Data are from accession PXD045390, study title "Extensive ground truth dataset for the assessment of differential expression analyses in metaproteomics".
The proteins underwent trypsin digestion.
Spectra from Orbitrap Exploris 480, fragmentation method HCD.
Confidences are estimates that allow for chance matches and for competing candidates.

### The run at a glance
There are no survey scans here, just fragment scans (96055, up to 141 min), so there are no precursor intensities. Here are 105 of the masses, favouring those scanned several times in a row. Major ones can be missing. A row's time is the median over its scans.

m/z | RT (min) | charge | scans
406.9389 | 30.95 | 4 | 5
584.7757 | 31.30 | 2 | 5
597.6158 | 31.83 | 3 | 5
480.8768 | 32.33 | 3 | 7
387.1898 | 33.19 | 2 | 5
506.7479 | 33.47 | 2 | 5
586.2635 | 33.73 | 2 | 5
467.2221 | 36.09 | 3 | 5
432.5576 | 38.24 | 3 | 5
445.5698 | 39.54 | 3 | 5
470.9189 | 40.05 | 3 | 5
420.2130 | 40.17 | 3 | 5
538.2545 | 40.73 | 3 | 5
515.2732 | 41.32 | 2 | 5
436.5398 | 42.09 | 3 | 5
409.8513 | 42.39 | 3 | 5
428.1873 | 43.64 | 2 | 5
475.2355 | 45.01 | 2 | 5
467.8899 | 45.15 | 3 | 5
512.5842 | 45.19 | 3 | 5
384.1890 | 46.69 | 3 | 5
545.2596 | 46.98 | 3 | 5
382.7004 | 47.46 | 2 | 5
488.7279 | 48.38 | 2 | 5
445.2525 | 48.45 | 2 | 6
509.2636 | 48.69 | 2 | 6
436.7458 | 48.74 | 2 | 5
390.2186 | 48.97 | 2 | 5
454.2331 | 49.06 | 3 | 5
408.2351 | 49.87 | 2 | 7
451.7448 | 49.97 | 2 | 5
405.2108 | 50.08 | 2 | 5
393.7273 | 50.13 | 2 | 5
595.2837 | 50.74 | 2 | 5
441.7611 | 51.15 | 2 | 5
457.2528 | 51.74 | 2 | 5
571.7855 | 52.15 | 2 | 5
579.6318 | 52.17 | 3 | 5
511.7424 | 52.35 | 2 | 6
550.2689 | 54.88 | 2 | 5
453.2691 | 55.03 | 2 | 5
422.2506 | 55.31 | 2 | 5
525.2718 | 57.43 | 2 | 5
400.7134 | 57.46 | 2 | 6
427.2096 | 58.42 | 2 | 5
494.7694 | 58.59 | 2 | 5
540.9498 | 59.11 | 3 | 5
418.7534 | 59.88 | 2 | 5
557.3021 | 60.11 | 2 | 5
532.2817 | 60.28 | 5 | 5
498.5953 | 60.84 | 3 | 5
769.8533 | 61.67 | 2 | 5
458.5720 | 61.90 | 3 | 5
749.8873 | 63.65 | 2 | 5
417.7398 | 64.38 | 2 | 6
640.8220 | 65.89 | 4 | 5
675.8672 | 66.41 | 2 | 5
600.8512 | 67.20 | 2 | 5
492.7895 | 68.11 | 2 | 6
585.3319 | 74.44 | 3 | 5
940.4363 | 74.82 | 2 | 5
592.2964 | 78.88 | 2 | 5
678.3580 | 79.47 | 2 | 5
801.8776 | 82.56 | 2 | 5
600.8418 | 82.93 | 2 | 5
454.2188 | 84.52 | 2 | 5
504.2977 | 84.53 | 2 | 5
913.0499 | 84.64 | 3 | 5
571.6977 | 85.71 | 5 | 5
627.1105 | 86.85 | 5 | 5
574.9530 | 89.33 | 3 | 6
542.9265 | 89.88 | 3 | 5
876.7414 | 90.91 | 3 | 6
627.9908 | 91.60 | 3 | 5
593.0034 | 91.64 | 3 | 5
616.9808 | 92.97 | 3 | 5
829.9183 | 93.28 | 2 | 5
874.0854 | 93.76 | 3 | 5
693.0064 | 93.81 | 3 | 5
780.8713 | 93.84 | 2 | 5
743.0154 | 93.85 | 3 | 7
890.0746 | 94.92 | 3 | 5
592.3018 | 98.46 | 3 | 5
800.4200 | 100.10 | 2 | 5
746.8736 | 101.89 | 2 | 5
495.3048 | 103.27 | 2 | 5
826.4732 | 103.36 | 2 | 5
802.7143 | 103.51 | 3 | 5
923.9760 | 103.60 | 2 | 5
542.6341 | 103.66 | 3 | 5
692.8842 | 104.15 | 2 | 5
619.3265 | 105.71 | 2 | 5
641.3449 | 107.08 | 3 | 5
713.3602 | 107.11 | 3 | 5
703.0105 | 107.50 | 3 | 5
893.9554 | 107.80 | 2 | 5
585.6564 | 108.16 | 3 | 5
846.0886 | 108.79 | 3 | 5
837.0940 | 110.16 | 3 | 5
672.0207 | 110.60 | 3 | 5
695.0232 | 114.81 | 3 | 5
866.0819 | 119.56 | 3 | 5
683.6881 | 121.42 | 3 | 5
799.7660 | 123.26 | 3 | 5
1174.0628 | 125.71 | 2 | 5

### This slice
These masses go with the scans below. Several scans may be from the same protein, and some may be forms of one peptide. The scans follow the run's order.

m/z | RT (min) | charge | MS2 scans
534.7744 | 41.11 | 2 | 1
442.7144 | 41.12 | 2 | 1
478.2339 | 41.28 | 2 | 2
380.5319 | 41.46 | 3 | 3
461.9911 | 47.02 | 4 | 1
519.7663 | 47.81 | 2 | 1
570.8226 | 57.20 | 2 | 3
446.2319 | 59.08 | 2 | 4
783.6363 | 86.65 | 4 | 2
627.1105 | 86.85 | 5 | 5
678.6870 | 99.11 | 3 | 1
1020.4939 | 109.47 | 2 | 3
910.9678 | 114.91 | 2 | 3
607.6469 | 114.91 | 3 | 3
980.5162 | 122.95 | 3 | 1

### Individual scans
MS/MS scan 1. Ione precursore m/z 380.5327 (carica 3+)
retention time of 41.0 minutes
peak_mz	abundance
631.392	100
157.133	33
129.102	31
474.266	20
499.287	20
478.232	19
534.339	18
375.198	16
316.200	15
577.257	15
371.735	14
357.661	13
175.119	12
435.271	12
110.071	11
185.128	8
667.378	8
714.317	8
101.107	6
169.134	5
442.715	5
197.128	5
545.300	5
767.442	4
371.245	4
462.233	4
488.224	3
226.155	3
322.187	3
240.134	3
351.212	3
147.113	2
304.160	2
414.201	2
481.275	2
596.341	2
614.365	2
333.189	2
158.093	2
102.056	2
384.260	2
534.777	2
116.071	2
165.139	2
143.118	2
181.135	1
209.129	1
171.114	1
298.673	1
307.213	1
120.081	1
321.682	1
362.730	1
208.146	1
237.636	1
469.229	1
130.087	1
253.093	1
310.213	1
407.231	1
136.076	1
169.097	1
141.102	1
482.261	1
Fragment matches:
m/z 102.056: immonium E
m/z 110.071: immonium H
m/z 157.133: a2
m/z 158.093: y1-NH3
m/z 175.119: y1
m/z 185.128: b2
m/z 333.189: y3
m/z 357.661: y6^2
m/z 414.201: y7^2
m/z 442.715: y8^2
m/z 462.233: y4
m/z 469.229: y9-H2O^2
m/z 478.232: y9^2
m/z 534.777: y10^2
m/z 577.257: y5
m/z 714.317: y6
Call: ALAGLHDETGR - confident, 99%
Source protein: Peptidase (RL0157, Q1MN06, Rhizobium johnstonii)
Probable second peptide in the scan: KALADPAVAER/3 at m/z 380.88, with y2 304.160, y3 375.198, b4 384.260, y4 474.266, b5 499.287, y5 545.300, b6 596.341, b7 667.378

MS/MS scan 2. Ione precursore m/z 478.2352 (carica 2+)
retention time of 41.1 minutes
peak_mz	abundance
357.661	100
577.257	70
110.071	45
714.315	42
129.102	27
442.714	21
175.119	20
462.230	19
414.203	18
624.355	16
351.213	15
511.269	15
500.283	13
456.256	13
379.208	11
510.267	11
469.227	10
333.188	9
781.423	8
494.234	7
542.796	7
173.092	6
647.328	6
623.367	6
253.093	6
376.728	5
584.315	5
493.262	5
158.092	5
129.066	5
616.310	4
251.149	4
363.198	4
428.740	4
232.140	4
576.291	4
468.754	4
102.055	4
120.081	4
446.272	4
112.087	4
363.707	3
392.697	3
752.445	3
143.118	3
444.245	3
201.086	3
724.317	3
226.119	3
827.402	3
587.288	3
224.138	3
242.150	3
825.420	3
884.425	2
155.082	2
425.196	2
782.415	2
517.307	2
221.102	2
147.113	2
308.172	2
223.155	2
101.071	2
Against scan 1, this peptide measures about 184.12 Da lighter. The peaks in common include scan 1's y1, y3, y4, y5, y6, y6^2, y7^2 and y8^2.
Fragment matches:
m/z 101.071: a2
m/z 102.055: immonium E
m/z 110.071: immonium H
m/z 112.087: immonium R-NH3
m/z 129.066: b2
m/z 158.092: y1-NH3
m/z 175.119: y1
m/z 223.155: internal LH-CO
m/z 224.138: b3-H2O
m/z 232.140: y2
m/z 242.150: b3
m/z 251.149: internal LH
m/z 253.093: internal HD
m/z 308.172: internal GLH
m/z 333.188: y3
m/z 351.213: a4
m/z 357.661: y6^2
m/z 379.208: b4
m/z 414.203: y7^2
m/z 442.714: y8^2
m/z 462.230: y4
m/z 469.227: p-H2O^2
m/z 494.234: b5
m/z 577.257: y5
m/z 714.315: y6
m/z 827.402: y7
m/z 884.425: y8
Call: AGLHDETGR - confident, 99%
Source protein: Peptidase (RL0157, Q1MN06, Rhizobium johnstonii)

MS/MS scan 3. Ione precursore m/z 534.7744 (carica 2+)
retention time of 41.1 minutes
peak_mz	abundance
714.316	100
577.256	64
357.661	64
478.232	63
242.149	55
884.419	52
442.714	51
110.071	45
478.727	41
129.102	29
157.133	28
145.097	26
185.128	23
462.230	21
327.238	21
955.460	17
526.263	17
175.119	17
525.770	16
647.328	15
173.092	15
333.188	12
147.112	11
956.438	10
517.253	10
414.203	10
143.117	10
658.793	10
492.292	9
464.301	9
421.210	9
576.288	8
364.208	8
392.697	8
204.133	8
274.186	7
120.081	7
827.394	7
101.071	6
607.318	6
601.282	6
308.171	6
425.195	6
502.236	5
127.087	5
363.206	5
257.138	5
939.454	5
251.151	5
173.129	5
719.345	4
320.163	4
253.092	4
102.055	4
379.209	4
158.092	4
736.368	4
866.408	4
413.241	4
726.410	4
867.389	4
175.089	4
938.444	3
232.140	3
Against scan 1, the neutral mass is about 71.04 Da lighter. The peaks in common include that scan's y3, y4, y5, y6, y6^2, y7^2, y8^2 and y9^2.
Fragment matches:
m/z 102.055: immonium E
m/z 110.071: immonium H
m/z 157.133: a2
m/z 158.092: y1-NH3
m/z 175.119: y1
m/z 185.128: b2
m/z 232.140: y2
m/z 242.149: b3
m/z 251.151: internal LH
m/z 253.092: internal HD
m/z 308.171: internal GLH
m/z 333.188: y3
m/z 357.661: y6^2
m/z 379.209: internal AGLH
m/z 414.203: y7^2
m/z 442.714: y8^2
m/z 462.230: y4
m/z 464.301: a5
m/z 478.232: y9^2
m/z 492.292: b5
m/z 525.770: p-H2O^2
m/z 526.263: p-NH3^2
m/z 577.256: y5
m/z 607.318: b6
m/z 714.316: y6
m/z 736.368: b7
m/z 827.394: y7
m/z 866.408: y8-H2O
m/z 867.389: y8-NH3
m/z 884.419: y8
m/z 955.460: y9
Call: LAGLHDETGR - confident, 99%
Source protein: Peptidase (RL0157, Q1MN06, Rhizobium johnstonii)

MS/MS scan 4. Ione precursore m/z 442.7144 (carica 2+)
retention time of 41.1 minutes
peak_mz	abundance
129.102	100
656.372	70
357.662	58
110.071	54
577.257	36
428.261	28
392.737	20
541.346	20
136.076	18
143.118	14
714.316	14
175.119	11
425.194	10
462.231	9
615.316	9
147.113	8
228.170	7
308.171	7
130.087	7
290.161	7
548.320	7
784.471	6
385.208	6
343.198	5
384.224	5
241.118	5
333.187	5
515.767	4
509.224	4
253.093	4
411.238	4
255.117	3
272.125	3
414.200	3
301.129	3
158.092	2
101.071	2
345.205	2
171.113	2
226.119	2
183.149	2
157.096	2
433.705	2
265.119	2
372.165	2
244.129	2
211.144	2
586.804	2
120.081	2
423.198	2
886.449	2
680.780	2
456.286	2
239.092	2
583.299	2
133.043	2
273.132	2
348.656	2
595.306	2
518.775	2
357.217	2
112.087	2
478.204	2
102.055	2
Relative to scan 2, this peptide measures about 71.04 Da lighter. Recurring here: scan 2's y1, y3, y4, y5, y6, y6^2 and y7^2. Shifted by that mass: scan 2's b3 to 171.113 (b2 here), b4 to 308.171 (b3 here), b5 to 423.198 (b4 here).
Fragment matches:
m/z 102.055: immonium E
m/z 110.071: immonium H
m/z 112.087: immonium R-NH3
m/z 143.118: a2
m/z 158.092: y1-NH3
m/z 171.113: b2
m/z 175.119: y1
m/z 290.161: b3-H2O
m/z 308.171: b3
m/z 333.187: y3
m/z 348.656: y6-H2O^2
m/z 357.662: y6^2
m/z 414.200: y7^2
m/z 423.198: b4
m/z 433.705: p-H2O^2
m/z 462.231: y4
m/z 577.257: y5
m/z 714.316: y6
Call: GLHDETGR - confident, 99%
Source protein: Peptidase (RL0157, Q1MN06, Rhizobium johnstonii)

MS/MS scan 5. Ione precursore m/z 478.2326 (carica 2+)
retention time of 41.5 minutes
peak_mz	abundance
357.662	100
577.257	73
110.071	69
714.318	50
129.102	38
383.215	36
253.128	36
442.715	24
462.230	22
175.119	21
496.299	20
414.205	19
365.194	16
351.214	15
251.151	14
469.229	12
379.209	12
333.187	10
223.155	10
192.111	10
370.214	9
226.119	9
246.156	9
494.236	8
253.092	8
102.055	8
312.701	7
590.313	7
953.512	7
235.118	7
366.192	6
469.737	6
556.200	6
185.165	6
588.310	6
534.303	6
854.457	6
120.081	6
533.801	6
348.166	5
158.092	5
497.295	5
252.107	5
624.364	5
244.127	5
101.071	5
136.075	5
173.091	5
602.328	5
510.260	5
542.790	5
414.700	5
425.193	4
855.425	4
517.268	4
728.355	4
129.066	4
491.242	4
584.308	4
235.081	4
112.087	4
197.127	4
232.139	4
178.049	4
Same precursor as scan 2 and at about the same time. Recurring here: that scan's y2, y3, y4, y5, y6, y6^2, y7^2 and y8^2.
Fragment matches:
m/z 101.071: a2
m/z 102.055: immonium E
m/z 110.071: immonium H
m/z 112.087: immonium R-NH3
m/z 129.066: b2
m/z 158.092: y1-NH3
m/z 175.119: y1
m/z 223.155: internal LH-CO
m/z 232.139: y2
m/z 251.151: internal LH
m/z 253.092: internal HD
m/z 333.187: y3
m/z 351.214: a4
m/z 357.662: y6^2
m/z 379.209: b4
m/z 414.205: y7^2
m/z 442.715: y8^2
m/z 462.230: y4
m/z 469.229: p-H2O^2
m/z 494.236: b5
m/z 577.257: y5
m/z 714.318: y6
Call: AGLHDETGR - confident, 99%
Source protein: Peptidase (RL0157, Q1MN06, Rhizobium johnstonii)

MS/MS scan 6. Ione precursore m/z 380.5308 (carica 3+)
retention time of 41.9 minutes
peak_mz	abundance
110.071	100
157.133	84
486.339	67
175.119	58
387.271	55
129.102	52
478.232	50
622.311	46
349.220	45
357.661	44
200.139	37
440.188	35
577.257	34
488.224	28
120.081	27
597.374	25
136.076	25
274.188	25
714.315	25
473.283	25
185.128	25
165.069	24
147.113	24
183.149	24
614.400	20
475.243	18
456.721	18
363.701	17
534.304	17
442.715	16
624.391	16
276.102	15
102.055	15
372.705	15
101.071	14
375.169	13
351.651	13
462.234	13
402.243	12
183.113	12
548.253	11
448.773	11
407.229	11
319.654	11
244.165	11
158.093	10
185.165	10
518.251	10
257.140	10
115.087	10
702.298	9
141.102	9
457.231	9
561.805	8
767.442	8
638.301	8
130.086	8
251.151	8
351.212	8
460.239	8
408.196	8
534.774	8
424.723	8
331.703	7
The same precursor as scan 1. The peaks in common include scan 1's y1, y4, y5, y6, y6^2, y8^2, y9^2 and y10^2.
Fragment matches:
m/z 102.055: immonium E
m/z 110.071: immonium H
m/z 157.133: a2
m/z 158.093: y1-NH3
m/z 175.119: y1
m/z 185.128: b2
m/z 357.661: y6^2
m/z 442.715: y8^2
m/z 462.234: y4
m/z 478.232: y9^2
m/z 534.774: y10^2
m/z 577.257: y5
m/z 714.315: y6
Call: ALAGLHDETGR - confident, 99%
Source protein: Peptidase (RL0157, Q1MN06, Rhizobium johnstonii)

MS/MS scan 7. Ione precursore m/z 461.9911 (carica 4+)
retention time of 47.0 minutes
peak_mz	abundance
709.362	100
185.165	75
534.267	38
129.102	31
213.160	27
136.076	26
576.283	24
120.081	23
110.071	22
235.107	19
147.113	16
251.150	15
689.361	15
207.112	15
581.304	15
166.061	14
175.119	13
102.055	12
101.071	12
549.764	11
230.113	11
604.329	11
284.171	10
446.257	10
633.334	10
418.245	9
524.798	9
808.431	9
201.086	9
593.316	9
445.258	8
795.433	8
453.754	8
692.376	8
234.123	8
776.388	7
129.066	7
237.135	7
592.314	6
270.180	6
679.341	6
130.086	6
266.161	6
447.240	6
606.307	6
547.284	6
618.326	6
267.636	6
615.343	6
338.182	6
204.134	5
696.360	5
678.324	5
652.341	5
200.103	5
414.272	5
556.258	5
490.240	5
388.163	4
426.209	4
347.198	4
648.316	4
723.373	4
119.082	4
Fragment matches:
m/z 102.055: immonium E
m/z 110.071: immonium H
m/z 129.102: y1-H2O
m/z 130.086: y1-NH3
m/z 136.076: immonium Y
m/z 147.113: y1
m/z 251.150: b2
m/z 266.161: y2-H2O
m/z 267.636: y4^2
m/z 284.171: y2
m/z 338.182: b3
m/z 388.163: internal SYH
m/z 534.267: y4
m/z 549.764: b9^2
m/z 606.307: b10^2
m/z 633.334: y5
m/z 678.324: b6
Call: IHSPNEKYELVSYHK with an M+1 precursor - confident, 99%
Source protein: Peptidase (RL0157, Q1MN06, Rhizobium johnstonii)

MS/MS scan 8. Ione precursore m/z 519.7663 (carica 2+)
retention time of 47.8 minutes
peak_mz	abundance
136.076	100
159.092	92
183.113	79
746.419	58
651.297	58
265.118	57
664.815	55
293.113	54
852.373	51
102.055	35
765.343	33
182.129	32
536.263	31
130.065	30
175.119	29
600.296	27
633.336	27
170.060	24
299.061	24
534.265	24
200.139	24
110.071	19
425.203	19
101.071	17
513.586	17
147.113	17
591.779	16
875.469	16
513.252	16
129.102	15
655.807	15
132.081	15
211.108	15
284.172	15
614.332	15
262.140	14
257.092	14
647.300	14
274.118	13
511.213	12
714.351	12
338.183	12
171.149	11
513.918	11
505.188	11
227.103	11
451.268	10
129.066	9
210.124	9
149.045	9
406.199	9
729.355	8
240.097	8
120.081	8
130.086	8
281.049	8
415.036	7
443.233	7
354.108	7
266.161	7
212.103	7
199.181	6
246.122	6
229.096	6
Fragment matches:
m/z 102.055: immonium E
m/z 110.071: immonium H
m/z 129.102: y1-H2O
m/z 130.086: y1-NH3
m/z 136.076: immonium Y
m/z 147.113: y1
m/z 265.118: a2
m/z 266.161: y2-H2O
m/z 284.172: y2
m/z 293.113: b2
m/z 406.199: b3
m/z 534.265: y4
m/z 633.336: y5
m/z 746.419: y6
m/z 875.469: y7
Call: YELVSYHK - confident, 99%
Source protein: Peptidase (RL0157, Q1MN06, Rhizobium johnstonii)
Probable second peptide in the scan: WSNPEYDK/2 at m/z 519.73, with y2 262.140, b2 274.118, y3 425.203, y5 651.297, y6 765.343, y7 852.373

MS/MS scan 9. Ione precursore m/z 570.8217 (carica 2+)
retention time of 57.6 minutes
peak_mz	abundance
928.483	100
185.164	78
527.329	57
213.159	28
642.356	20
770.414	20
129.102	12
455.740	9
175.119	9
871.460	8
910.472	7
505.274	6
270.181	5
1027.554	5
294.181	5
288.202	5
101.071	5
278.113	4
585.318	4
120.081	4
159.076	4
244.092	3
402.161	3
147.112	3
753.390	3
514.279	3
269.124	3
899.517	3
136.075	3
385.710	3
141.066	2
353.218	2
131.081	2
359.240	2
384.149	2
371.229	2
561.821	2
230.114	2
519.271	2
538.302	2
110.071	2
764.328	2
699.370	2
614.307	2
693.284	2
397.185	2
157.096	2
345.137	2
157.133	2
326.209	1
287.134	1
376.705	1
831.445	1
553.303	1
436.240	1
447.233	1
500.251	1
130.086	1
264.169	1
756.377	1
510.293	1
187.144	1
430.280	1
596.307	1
Fragment matches:
m/z 101.071: immonium Q
m/z 129.102: internal VG-CO
m/z 131.081: internal GT-CO
m/z 141.066: internal GT-H2O
m/z 157.096: internal VG
m/z 159.076: internal GT
m/z 175.119: y1
m/z 185.164: a2
m/z 213.159: b2
m/z 230.114: internal TQ
m/z 244.092: internal QD
m/z 264.169: y5^2
m/z 269.124: internal GTQ-H2O
m/z 270.181: b3
m/z 287.134: internal GTQ
m/z 288.202: y2
m/z 345.137: internal TQD
m/z 353.218: b4-H2O
m/z 359.240: y3
m/z 371.229: b4
m/z 376.705: y7-H2O^2
m/z 385.710: y7^2
m/z 402.161: internal GTQD
m/z 430.280: y4
m/z 436.240: y8^2
m/z 455.740: y9-H2O^2
m/z 505.274: y10-H2O^2
m/z 514.279: y10^2
m/z 527.329: y5
m/z 561.821: p-H2O^2
m/z 596.307: b6-H2O
m/z 614.307: b6
m/z 642.356: y6
m/z 753.390: y7-NH3
m/z 770.414: y7
m/z 871.460: y8
m/z 910.472: y9-H2O
m/z 928.483: y9
m/z 1027.554: y10
Call: LVGTQDPAAIR - confident, 99%
Source protein: Peptidase (RL0157, Q1MN06, Rhizobium johnstonii)

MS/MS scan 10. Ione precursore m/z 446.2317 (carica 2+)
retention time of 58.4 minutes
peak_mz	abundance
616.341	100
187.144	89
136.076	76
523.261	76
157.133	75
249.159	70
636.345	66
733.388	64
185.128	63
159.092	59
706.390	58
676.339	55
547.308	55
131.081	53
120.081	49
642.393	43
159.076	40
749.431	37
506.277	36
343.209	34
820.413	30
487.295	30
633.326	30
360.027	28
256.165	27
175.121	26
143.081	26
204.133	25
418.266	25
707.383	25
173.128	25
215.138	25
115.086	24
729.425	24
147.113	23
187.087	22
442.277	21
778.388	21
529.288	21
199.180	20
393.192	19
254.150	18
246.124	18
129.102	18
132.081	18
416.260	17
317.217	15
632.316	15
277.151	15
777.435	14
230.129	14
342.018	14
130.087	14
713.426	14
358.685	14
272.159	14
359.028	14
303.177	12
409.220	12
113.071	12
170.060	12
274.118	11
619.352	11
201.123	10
Fragment matches:
m/z 129.102: y1-H2O
m/z 130.087: y1-NH3
m/z 131.081: a2
m/z 147.113: y1
m/z 159.076: b2
m/z 159.092: immonium W
m/z 201.123: y4-NH3^2
m/z 204.133: y2
m/z 254.150: internal TLG-H2O
m/z 272.159: internal TLG
m/z 317.217: y3
m/z 358.685: y6-NH3^2
m/z 418.266: y4
m/z 547.308: y5
m/z 733.388: y6
m/z 820.413: y7
Call: ASWETLGK - confident, 99%
Source protein: Peptidase (RL0157, Q1MN06, Rhizobium johnstonii)
Probable second peptide in the scan: YLEAIGAR/2 at m/z 446.75, with y1 175.121, y3 303.177, y4 416.260, y5 487.295, y6 616.341, y7 729.425

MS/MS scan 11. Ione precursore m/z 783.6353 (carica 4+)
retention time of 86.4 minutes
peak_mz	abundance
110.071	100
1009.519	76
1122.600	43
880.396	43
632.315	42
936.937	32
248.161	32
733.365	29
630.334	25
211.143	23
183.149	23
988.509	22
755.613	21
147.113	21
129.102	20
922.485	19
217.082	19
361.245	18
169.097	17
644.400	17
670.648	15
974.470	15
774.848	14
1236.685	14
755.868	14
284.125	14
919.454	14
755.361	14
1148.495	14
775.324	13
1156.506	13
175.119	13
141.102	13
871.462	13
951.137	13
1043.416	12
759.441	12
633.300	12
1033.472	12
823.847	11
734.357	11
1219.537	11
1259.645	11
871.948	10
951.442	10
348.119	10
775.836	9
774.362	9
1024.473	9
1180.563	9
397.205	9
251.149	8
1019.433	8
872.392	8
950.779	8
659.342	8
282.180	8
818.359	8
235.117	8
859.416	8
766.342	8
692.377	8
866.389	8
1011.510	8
Fragment matches:
m/z 110.071: immonium H
m/z 129.102: y1-H2O
m/z 141.102: internal PA-CO
m/z 147.113: y1
m/z 169.097: internal PA
m/z 183.149: a2
m/z 211.143: b2
m/z 235.117: internal HP
m/z 248.161: y2
m/z 251.149: internal IH
m/z 282.180: b3
m/z 284.125: internal PAD
m/z 361.245: y3
m/z 397.205: b4
m/z 630.334: y11^2
m/z 644.400: y6
m/z 659.342: y19^3
m/z 670.648: b19^3
m/z 755.361: y28^4
m/z 755.613: y28^4 iso1
m/z 755.868: y28^4 iso2
m/z 871.462: y17^2
m/z 872.392: b8
m/z 880.396: b17^2
m/z 922.485: y8
m/z 936.937: b18^2
m/z 950.779: y26^3
m/z 974.470: y27^3
m/z 988.509: y19^2
m/z 1009.519: y9
m/z 1019.433: b9
m/z 1122.600: y10
m/z 1156.506: b10
m/z 1259.645: y11
Call: IPADC[Carbamidomethyl]SVEFHPHGGSPAIHLSYDSPVLTK - confident, 99%
Source protein: Peptidase (RL0157, Q1MN06, Rhizobium johnstonii)

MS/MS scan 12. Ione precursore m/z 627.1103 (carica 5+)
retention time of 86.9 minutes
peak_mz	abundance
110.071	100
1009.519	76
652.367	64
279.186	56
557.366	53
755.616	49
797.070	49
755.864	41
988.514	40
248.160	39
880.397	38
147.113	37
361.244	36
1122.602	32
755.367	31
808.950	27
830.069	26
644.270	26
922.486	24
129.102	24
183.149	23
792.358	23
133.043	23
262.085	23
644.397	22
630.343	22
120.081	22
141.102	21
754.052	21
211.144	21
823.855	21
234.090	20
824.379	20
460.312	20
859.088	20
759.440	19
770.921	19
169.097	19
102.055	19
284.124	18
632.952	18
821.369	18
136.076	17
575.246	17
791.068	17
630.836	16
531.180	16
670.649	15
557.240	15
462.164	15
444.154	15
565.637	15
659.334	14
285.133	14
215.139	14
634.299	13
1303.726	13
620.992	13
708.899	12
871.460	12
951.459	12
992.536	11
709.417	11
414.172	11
Same neutral mass as scan 11, in a different charge state and at about the same time. Recurring here: scan 11's y2, y3, y6, y8, y9, y10, y17^2 and y19^2.
Fragment matches:
m/z 102.055: immonium E
m/z 110.071: immonium H
m/z 120.081: immonium F
m/z 129.102: y1-H2O
m/z 133.043: immonium C(cam)
m/z 136.076: immonium Y
m/z 141.102: internal PA-CO
m/z 147.113: y1
m/z 169.097: internal PA
m/z 183.149: a2
m/z 211.144: b2
m/z 215.139: internal LT
m/z 248.160: y2
m/z 279.186: y5^2
m/z 284.124: internal PAD
m/z 285.133: internal FH
m/z 361.244: y3
m/z 444.154: internal PADC[Carbamidomethyl]
m/z 460.312: y4
m/z 462.164: internal DC[Carbamidomethyl]SV
m/z 557.240: b5
m/z 557.366: y5
m/z 644.270: b6
m/z 644.397: y6
m/z 670.649: b19^3
m/z 754.052: y21^3
m/z 770.921: y14^2
m/z 797.070: y22^3
m/z 871.460: y17^2
m/z 880.397: b17^2
m/z 922.486: y8
m/z 988.514: y19^2
m/z 1009.519: y9
m/z 1122.602: y10
Call: IPADC[Carbamidomethyl]SVEFHPHGGSPAIHLSYDSPVLTK - confident, 99%
Source protein: Peptidase (RL0157, Q1MN06, Rhizobium johnstonii)

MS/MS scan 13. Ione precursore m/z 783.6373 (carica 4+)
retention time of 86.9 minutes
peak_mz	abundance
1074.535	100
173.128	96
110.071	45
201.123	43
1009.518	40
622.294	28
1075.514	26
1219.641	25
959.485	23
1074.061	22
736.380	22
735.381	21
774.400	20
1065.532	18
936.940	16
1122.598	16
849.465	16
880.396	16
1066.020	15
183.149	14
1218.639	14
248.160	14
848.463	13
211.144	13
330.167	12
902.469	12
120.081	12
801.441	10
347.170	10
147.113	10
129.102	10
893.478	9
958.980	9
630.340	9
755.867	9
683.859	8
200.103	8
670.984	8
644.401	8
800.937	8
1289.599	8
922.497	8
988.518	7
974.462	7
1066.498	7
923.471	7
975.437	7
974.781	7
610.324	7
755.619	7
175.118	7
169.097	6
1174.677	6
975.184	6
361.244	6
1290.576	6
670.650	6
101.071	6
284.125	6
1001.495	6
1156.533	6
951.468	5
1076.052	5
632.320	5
The same neutral mass as scan 12, in a different charge state and at about the same time. Recurring here: scan 12's y1, y2, y3, y6, y8, y9, y10 and y19^2.
Fragment matches:
m/z 110.071: immonium H
m/z 120.081: immonium F
m/z 129.102: y1-H2O
m/z 147.113: y1
m/z 183.149: a2
m/z 211.144: b2
m/z 248.160: y2
m/z 284.125: internal PAD
m/z 361.244: y3
m/z 630.340: y11^2
m/z 644.401: y6
m/z 670.650: b19^3
m/z 670.984: b19^3 iso1
m/z 880.396: b17^2
m/z 922.497: y8
m/z 936.940: b18^2
m/z 974.462: y27^3
m/z 988.518: y19^2
m/z 1009.518: y9
m/z 1122.598: y10
Call: IPADC[Carbamidomethyl]SVEFHPHGGSPAIHLSYDSPVLTK - fairly confident, 90%
Source protein: Peptidase (RL0157, Q1MN06, Rhizobium johnstonii)
Probable second peptide in the scan: TVETNSDGRVDGGPILIGENFR/3 at m/z 782.73, with y1 175.118, b2 201.123, b3 330.167, y5 622.294, y6 735.381, y7 848.463

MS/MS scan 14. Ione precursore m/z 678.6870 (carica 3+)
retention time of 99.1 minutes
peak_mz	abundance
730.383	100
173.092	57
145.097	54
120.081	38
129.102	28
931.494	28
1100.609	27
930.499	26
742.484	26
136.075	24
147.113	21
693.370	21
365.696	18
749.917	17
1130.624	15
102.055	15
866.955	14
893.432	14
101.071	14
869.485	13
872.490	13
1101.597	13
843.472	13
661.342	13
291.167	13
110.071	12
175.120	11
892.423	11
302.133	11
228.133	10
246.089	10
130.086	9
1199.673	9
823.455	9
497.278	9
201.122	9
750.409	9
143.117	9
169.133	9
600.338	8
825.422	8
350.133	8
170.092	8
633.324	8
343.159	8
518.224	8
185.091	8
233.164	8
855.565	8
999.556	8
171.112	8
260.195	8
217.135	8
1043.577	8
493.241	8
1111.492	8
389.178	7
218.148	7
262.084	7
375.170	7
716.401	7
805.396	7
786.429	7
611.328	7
Fragment matches:
m/z 102.055: immonium E
m/z 120.081: immonium F
m/z 143.117: internal LG-CO
m/z 145.097: a2
m/z 171.112: internal LG
m/z 173.092: b2
m/z 175.120: y1
m/z 185.091: internal PS
m/z 201.122: internal LS
m/z 302.133: b3
m/z 343.159: internal GEVG
m/z 365.696: y7^2
m/z 518.224: b5-H2O
m/z 600.338: y12^2
m/z 633.324: y6
m/z 693.370: y14^2
m/z 730.383: y7
m/z 749.917: y15^2
m/z 823.455: y16^2
m/z 843.472: y8
m/z 866.955: y17^2
m/z 893.432: b18-NH3^2
m/z 930.499: y9
m/z 931.494: y18^2
m/z 1043.577: y10
m/z 1100.609: y11
m/z 1199.673: y12
Call: TAESFLGEVGLSIPSGEKGR - confident, 99%
Source protein: Peptidase (RL0157, Q1MN06, Rhizobium johnstonii)

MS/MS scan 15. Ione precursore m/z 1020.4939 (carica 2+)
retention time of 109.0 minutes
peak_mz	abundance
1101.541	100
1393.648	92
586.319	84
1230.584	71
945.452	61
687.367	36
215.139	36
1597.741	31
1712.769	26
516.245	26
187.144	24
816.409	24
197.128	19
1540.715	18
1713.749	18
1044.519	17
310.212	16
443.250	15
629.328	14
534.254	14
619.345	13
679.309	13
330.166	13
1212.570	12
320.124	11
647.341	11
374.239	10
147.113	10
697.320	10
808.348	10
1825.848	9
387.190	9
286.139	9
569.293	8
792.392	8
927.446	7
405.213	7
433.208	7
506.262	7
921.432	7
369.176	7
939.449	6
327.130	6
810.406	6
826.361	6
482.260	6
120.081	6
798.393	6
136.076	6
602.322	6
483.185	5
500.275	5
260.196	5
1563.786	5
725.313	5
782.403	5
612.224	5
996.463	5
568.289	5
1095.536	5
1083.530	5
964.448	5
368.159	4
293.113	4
Fragment matches:
m/z 120.081: immonium F
m/z 136.076: immonium Y
m/z 147.113: y1
m/z 187.144: a2
m/z 197.128: b2-H2O
m/z 215.139: b2
m/z 260.196: y2
m/z 286.139: internal LDG
m/z 293.113: internal YE
m/z 310.212: b3-H2O
m/z 320.124: internal DGF
m/z 327.130: internal PDN
m/z 330.166: internal TLD
m/z 368.159: internal GFY
m/z 374.239: y3
m/z 387.190: internal TLDG
m/z 433.208: internal LDGF
m/z 443.250: b4
m/z 482.260: b5-H2O
m/z 483.185: internal DGFY
m/z 500.275: b5
m/z 569.293: y5-NH3
m/z 586.319: y5
m/z 619.345: a6
m/z 629.328: b6-H2O
m/z 647.341: b6
m/z 687.367: y6
m/z 782.403: a7
m/z 792.392: b7-H2O
m/z 798.393: y7-H2O
m/z 810.406: b7
m/z 816.409: y7
m/z 921.432: b8-H2O
m/z 927.446: y8-H2O
m/z 939.449: b8
m/z 945.452: y8
m/z 996.463: b9
m/z 1044.519: y9
m/z 1083.530: y10-H2O
m/z 1095.536: b10
m/z 1101.541: y10
m/z 1212.570: y11-H2O
m/z 1230.584: y11
m/z 1393.648: y12
m/z 1540.715: y13
m/z 1597.741: y14
m/z 1712.769: y15
m/z 1825.848: y16
Call: ITLDGFYEGVEETPDNIK - confident, 99%
Source protein: Peptidase (RL0157, Q1MN06, Rhizobium johnstonii)

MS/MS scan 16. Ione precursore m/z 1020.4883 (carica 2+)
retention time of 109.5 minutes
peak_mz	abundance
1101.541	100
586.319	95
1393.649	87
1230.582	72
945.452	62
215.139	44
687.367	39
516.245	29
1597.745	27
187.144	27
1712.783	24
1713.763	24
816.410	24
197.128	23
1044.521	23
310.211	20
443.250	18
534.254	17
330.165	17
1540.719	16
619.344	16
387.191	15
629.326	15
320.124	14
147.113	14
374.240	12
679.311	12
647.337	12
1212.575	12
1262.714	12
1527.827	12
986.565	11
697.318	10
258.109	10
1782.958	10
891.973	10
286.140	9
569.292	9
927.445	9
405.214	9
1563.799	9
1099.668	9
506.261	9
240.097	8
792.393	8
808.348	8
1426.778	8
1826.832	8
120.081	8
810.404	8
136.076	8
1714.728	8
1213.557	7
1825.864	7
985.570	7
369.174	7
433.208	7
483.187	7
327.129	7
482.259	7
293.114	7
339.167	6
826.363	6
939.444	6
The same precursor as scan 15 and at about the same time. Shared peaks include scan 15's y8, y9, y10, y11, y12, y13, y14 and y16.
Fragment matches:
m/z 120.081: immonium F
m/z 136.076: immonium Y
m/z 147.113: y1
m/z 187.144: a2
m/z 197.128: b2-H2O
m/z 215.139: b2
m/z 286.140: internal LDG
m/z 293.114: internal YE
m/z 310.211: b3-H2O
m/z 320.124: internal DGF
m/z 327.129: internal PDN
m/z 330.165: internal TLD
m/z 374.240: y3
m/z 433.208: internal LDGF
m/z 443.250: b4
m/z 482.259: b5-H2O
m/z 483.187: internal DGFY
m/z 569.292: y5-NH3
m/z 586.319: y5
m/z 619.344: a6
m/z 629.326: b6-H2O
m/z 647.337: b6
m/z 687.367: y6
m/z 792.393: b7-H2O
m/z 810.404: b7
m/z 816.410: y7
m/z 927.445: y8-H2O
m/z 939.444: b8
m/z 945.452: y8
m/z 1044.521: y9
m/z 1101.541: y10
m/z 1212.575: y11-H2O
m/z 1213.557: y11-NH3
m/z 1230.582: y11
m/z 1393.649: y12
m/z 1540.719: y13
m/z 1597.745: y14
m/z 1825.864: y16
Call: ITLDGFYEGVEETPDNIK - confident, 99%
Source protein: Peptidase (RL0157, Q1MN06, Rhizobium johnstonii)

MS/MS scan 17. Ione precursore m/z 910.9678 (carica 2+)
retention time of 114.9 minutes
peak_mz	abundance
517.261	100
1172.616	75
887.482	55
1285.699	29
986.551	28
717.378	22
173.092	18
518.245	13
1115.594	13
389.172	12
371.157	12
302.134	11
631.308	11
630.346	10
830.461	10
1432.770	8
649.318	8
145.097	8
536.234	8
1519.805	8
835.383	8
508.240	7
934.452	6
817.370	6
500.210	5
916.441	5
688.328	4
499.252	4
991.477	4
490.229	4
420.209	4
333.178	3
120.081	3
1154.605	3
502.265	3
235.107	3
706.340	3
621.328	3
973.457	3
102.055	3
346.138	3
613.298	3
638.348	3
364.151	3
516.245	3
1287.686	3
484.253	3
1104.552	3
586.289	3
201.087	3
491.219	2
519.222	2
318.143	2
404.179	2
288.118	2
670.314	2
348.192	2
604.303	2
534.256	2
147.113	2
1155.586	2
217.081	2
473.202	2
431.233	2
Relative to scan 14, the neutral mass is about 213.12 Da lighter. Recurring here: that scan's b2 and b3. Shifted by that mass: scan 14's y6 to 420.209 (y4 here), y7 to 517.261 (y5 here), y8 to 630.346 (y6 here), y9 to 717.378 (y7 here), y10 to 830.461 (y8 here).
Fragment matches:
m/z 102.055: immonium E
m/z 120.081: immonium F
m/z 145.097: a2
m/z 147.113: y1
m/z 173.092: b2
m/z 201.087: internal AE
m/z 217.081: internal ES
m/z 235.107: internal SF
m/z 288.118: internal AES
m/z 302.134: b3
m/z 333.178: y3
m/z 346.138: internal ESF-H2O
m/z 348.192: internal SFL
m/z 364.151: internal ESF
m/z 371.157: b4-H2O
m/z 420.209: y4
m/z 499.252: y5-H2O
m/z 508.240: a5
m/z 517.261: y5
m/z 536.234: b5
m/z 621.328: a6
m/z 630.346: y6
m/z 631.308: b6-H2O
m/z 649.318: b6
m/z 688.328: b7-H2O
m/z 706.340: b7
m/z 717.378: y7
m/z 817.370: b8-H2O
m/z 830.461: y8
m/z 835.383: b8
m/z 887.482: y9
m/z 916.441: b9-H2O
m/z 934.452: b9
m/z 973.457: b10-H2O
m/z 986.551: y10
m/z 991.477: b10
m/z 1104.552: b11
m/z 1115.594: y11
m/z 1154.605: y12-H2O
m/z 1155.586: y12-NH3
m/z 1172.616: y12
m/z 1285.699: y13
m/z 1432.770: y14
m/z 1519.805: y15
Call: TAESFLGEVGLSIPSGEK - confident, 99%
Source protein: Peptidase (RL0157, Q1MN06, Rhizobium johnstonii)

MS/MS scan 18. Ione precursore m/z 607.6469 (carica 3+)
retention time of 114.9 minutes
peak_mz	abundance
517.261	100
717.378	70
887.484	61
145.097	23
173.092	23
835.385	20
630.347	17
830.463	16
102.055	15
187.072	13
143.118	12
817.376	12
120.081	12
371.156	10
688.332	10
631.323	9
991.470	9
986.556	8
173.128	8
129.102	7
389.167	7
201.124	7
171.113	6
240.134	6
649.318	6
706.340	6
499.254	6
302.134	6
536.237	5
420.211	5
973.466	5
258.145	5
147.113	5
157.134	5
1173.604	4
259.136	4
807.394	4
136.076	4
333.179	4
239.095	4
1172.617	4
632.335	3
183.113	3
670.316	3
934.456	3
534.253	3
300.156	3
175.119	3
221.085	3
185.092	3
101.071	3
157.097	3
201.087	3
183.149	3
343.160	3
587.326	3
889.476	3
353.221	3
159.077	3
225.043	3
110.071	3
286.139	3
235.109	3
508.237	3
Same neutral mass as scan 17, in a different charge state and at about the same time. Shared peaks include that scan's y4, y5, y6, y7, y8, y9, y10 and y12.
Fragment matches:
m/z 102.055: immonium E
m/z 120.081: immonium F
m/z 129.102: y1-H2O
m/z 143.118: internal LG-CO
m/z 145.097: a2
m/z 147.113: y1
m/z 157.097: internal VG
m/z 159.077: internal GE-CO
m/z 171.113: internal LG
m/z 173.092: b2
m/z 173.128: internal LS-CO
m/z 183.113: internal LS-H2O
m/z 185.092: internal PS
m/z 187.072: internal GE
m/z 201.087: internal AE
m/z 201.124: internal LS
m/z 235.109: internal SF
m/z 258.145: y2-H2O
m/z 259.136: y5^2
m/z 286.139: internal GEV
m/z 300.156: internal LGE
m/z 302.134: b3
m/z 333.179: y3
m/z 343.160: internal GEVG
m/z 371.156: b4-H2O
m/z 389.167: b4
m/z 420.211: y4
m/z 499.254: y5-H2O
m/z 517.261: y5
m/z 536.237: b5
m/z 630.347: y6
m/z 649.318: b6
m/z 688.332: b7-H2O
m/z 706.340: b7
m/z 717.378: y7
m/z 807.394: a8
m/z 817.376: b8-H2O
m/z 830.463: y8
m/z 835.385: b8
m/z 887.484: y9
m/z 934.456: b9
m/z 973.466: b10-H2O
m/z 986.556: y10
m/z 991.470: b10
m/z 1172.617: y12
Call: TAESFLGEVGLSIPSGEK - confident, 99%
Source protein: Peptidase (RL0157, Q1MN06, Rhizobium johnstonii)

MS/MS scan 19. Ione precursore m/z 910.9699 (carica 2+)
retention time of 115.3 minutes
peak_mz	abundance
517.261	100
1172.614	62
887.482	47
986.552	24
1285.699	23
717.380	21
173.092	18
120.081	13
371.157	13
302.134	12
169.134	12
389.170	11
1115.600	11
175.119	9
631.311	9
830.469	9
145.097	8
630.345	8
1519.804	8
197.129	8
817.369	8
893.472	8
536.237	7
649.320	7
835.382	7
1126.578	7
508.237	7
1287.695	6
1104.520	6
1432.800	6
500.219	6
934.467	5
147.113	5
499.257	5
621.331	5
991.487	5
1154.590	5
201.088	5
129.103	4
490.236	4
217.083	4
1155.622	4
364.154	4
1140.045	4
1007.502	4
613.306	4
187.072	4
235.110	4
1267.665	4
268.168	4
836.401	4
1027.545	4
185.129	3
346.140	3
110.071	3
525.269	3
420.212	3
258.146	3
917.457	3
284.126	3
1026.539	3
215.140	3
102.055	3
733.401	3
Same precursor as scan 17 and at about the same time. Recurring here: scan 17's y7, y8, y9, y10, y11, y12, y13 and y15.
Fragment matches:
m/z 102.055: immonium E
m/z 120.081: immonium F
m/z 129.103: y1-H2O
m/z 145.097: a2
m/z 147.113: y1
m/z 173.092: b2
m/z 187.072: internal GE
m/z 201.088: internal AE
m/z 217.083: internal ES
m/z 235.110: internal SF
m/z 258.146: y2-H2O
m/z 284.126: b3-H2O
m/z 302.134: b3
m/z 371.157: b4-H2O
m/z 389.170: b4
m/z 420.212: y4
m/z 499.257: y5-H2O
m/z 508.237: a5
m/z 517.261: y5
m/z 536.237: b5
m/z 630.345: y6
m/z 631.311: b6-H2O
m/z 649.320: b6
m/z 717.380: y7
m/z 817.369: b8-H2O
m/z 830.469: y8
m/z 835.382: b8
m/z 887.482: y9
m/z 934.467: b9
m/z 986.552: y10
m/z 991.487: b10
m/z 1115.600: y11
m/z 1154.590: y12-H2O
m/z 1172.614: y12
m/z 1285.699: y13
m/z 1519.804: y15
Call: TAESFLGEVGLSIPSGEK - confident, 99%
Source protein: Peptidase (RL0157, Q1MN06, Rhizobium johnstonii)

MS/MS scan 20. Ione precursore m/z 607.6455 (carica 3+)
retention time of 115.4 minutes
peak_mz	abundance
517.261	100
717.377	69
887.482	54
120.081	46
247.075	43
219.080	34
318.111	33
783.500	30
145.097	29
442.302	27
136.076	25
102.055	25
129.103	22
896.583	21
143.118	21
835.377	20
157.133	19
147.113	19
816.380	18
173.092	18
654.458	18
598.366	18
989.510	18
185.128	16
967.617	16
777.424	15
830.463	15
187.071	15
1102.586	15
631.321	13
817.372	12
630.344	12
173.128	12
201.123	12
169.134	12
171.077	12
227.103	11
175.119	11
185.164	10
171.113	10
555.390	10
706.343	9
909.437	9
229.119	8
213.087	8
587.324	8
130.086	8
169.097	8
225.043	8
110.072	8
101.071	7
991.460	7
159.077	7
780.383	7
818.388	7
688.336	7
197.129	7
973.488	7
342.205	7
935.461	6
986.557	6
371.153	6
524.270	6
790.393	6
The same precursor as scan 18 and at about the same time. Recurring here: that scan's b10, y1, y5, y6, y7, y8, y9 and y10.
Fragment matches:
m/z 102.055: immonium E
m/z 120.081: immonium F
m/z 129.103: y1-H2O
m/z 130.086: y1-NH3
m/z 145.097: a2
m/z 147.113: y1
m/z 173.092: b2
m/z 371.153: b4-H2O
m/z 517.261: y5
m/z 630.344: y6
m/z 688.336: b7-H2O
m/z 706.343: b7
m/z 717.377: y7
m/z 817.372: b8-H2O
m/z 830.463: y8
m/z 835.377: b8
m/z 887.482: y9
m/z 986.557: y10
m/z 991.460: b10
Call: TAESFLGEVGLSIPSGEK - confident, 99%
Source protein: Peptidase (RL0157, Q1MN06, Rhizobium johnstonii)

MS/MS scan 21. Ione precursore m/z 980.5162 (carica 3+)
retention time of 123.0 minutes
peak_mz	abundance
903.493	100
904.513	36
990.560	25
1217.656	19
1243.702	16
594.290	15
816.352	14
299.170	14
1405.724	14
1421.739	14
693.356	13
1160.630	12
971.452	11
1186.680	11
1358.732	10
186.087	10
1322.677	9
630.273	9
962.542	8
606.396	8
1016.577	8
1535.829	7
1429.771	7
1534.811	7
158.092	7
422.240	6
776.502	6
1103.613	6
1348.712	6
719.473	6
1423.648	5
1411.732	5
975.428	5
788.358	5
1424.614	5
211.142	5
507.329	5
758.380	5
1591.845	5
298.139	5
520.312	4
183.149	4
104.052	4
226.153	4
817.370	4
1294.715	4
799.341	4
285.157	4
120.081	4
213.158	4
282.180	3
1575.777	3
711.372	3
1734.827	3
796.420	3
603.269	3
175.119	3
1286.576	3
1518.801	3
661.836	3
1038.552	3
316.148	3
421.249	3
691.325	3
Fragment matches:
m/z 104.052: immonium M
m/z 120.081: immonium F
m/z 158.092: a2
m/z 183.149: internal IP-CO
m/z 186.087: b2
m/z 211.142: internal IP
m/z 213.158: internal IV
m/z 226.153: internal PK
m/z 282.180: internal PAI
m/z 298.139: internal LSD-H2O
m/z 299.170: b3
m/z 316.148: internal LSD
m/z 422.240: y3
m/z 507.329: internal PKPAI
m/z 594.290: y5
m/z 606.396: internal PKPAIV
m/z 630.273: b6
m/z 661.836: b12^2
m/z 693.356: y6
m/z 711.372: b13^2
m/z 788.358: a7
m/z 796.420: b15^2
m/z 816.352: b7
m/z 903.493: y8
m/z 1016.577: y9
m/z 1103.613: y10
m/z 1160.630: y11
m/z 1217.656: y12
m/z 1322.677: b12
m/z 1348.712: y13
m/z 1405.724: y14
m/z 1421.739: b13
m/z 1518.801: y15
m/z 1534.811: b14
m/z 1591.845: b15
Call: NALSDEWPKPAIVIGMGGSIPIVGDFQK - confident, 99%
Source protein: Peptidase (RL0157, Q1MN06, Rhizobium johnstonii)

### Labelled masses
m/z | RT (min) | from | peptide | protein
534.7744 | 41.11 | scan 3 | LAGLHDETGR | Peptidase (Q1MN06)
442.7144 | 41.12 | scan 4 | GLHDETGR | Peptidase (Q1MN06)
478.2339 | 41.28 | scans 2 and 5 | AGLHDETGR | Peptidase (Q1MN06)
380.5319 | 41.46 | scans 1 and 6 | ALAGLHDETGR | Peptidase (Q1MN06)
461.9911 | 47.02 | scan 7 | IHSPNEKYELVSYHK with an M+1 precursor | Peptidase (Q1MN06)
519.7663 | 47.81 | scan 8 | YELVSYHK | Peptidase (Q1MN06)
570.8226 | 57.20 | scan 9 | LVGTQDPAAIR | Peptidase (Q1MN06)
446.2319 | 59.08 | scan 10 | ASWETLGK | Peptidase (Q1MN06)
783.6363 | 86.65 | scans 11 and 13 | IPADC[Carbamidomethyl]SVEFHPHGGSPAIHLSYDSPVLTK | Peptidase (Q1MN06)
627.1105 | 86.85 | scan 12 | IPADC[Carbamidomethyl]SVEFHPHGGSPAIHLSYDSPVLTK | Peptidase (Q1MN06)
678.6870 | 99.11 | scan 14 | TAESFLGEVGLSIPSGEKGR | Peptidase (Q1MN06)
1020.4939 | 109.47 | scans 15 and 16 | ITLDGFYEGVEETPDNIK | Peptidase (Q1MN06)
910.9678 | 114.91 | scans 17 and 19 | TAESFLGEVGLSIPSGEK | Peptidase (Q1MN06)
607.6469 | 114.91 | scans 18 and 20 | TAESFLGEVGLSIPSGEK | Peptidase (Q1MN06)
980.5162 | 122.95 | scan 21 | NALSDEWPKPAIVIGMGGSIPIVGDFQK | Peptidase (Q1MN06)

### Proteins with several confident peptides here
- Scans 1, 2, 3, 4, 5, 6, 7, 8, 9, 10, 11, 12, 13, 14, 15, 16, 17, 18, 19, 20 and 21: 13 peptides of Peptidase (RL0157, Q1MN06, Rhizobium johnstonii). These scans cover residues 262-318, 360-370, 381-409, 412-439 and 457-471 of its 485 residues.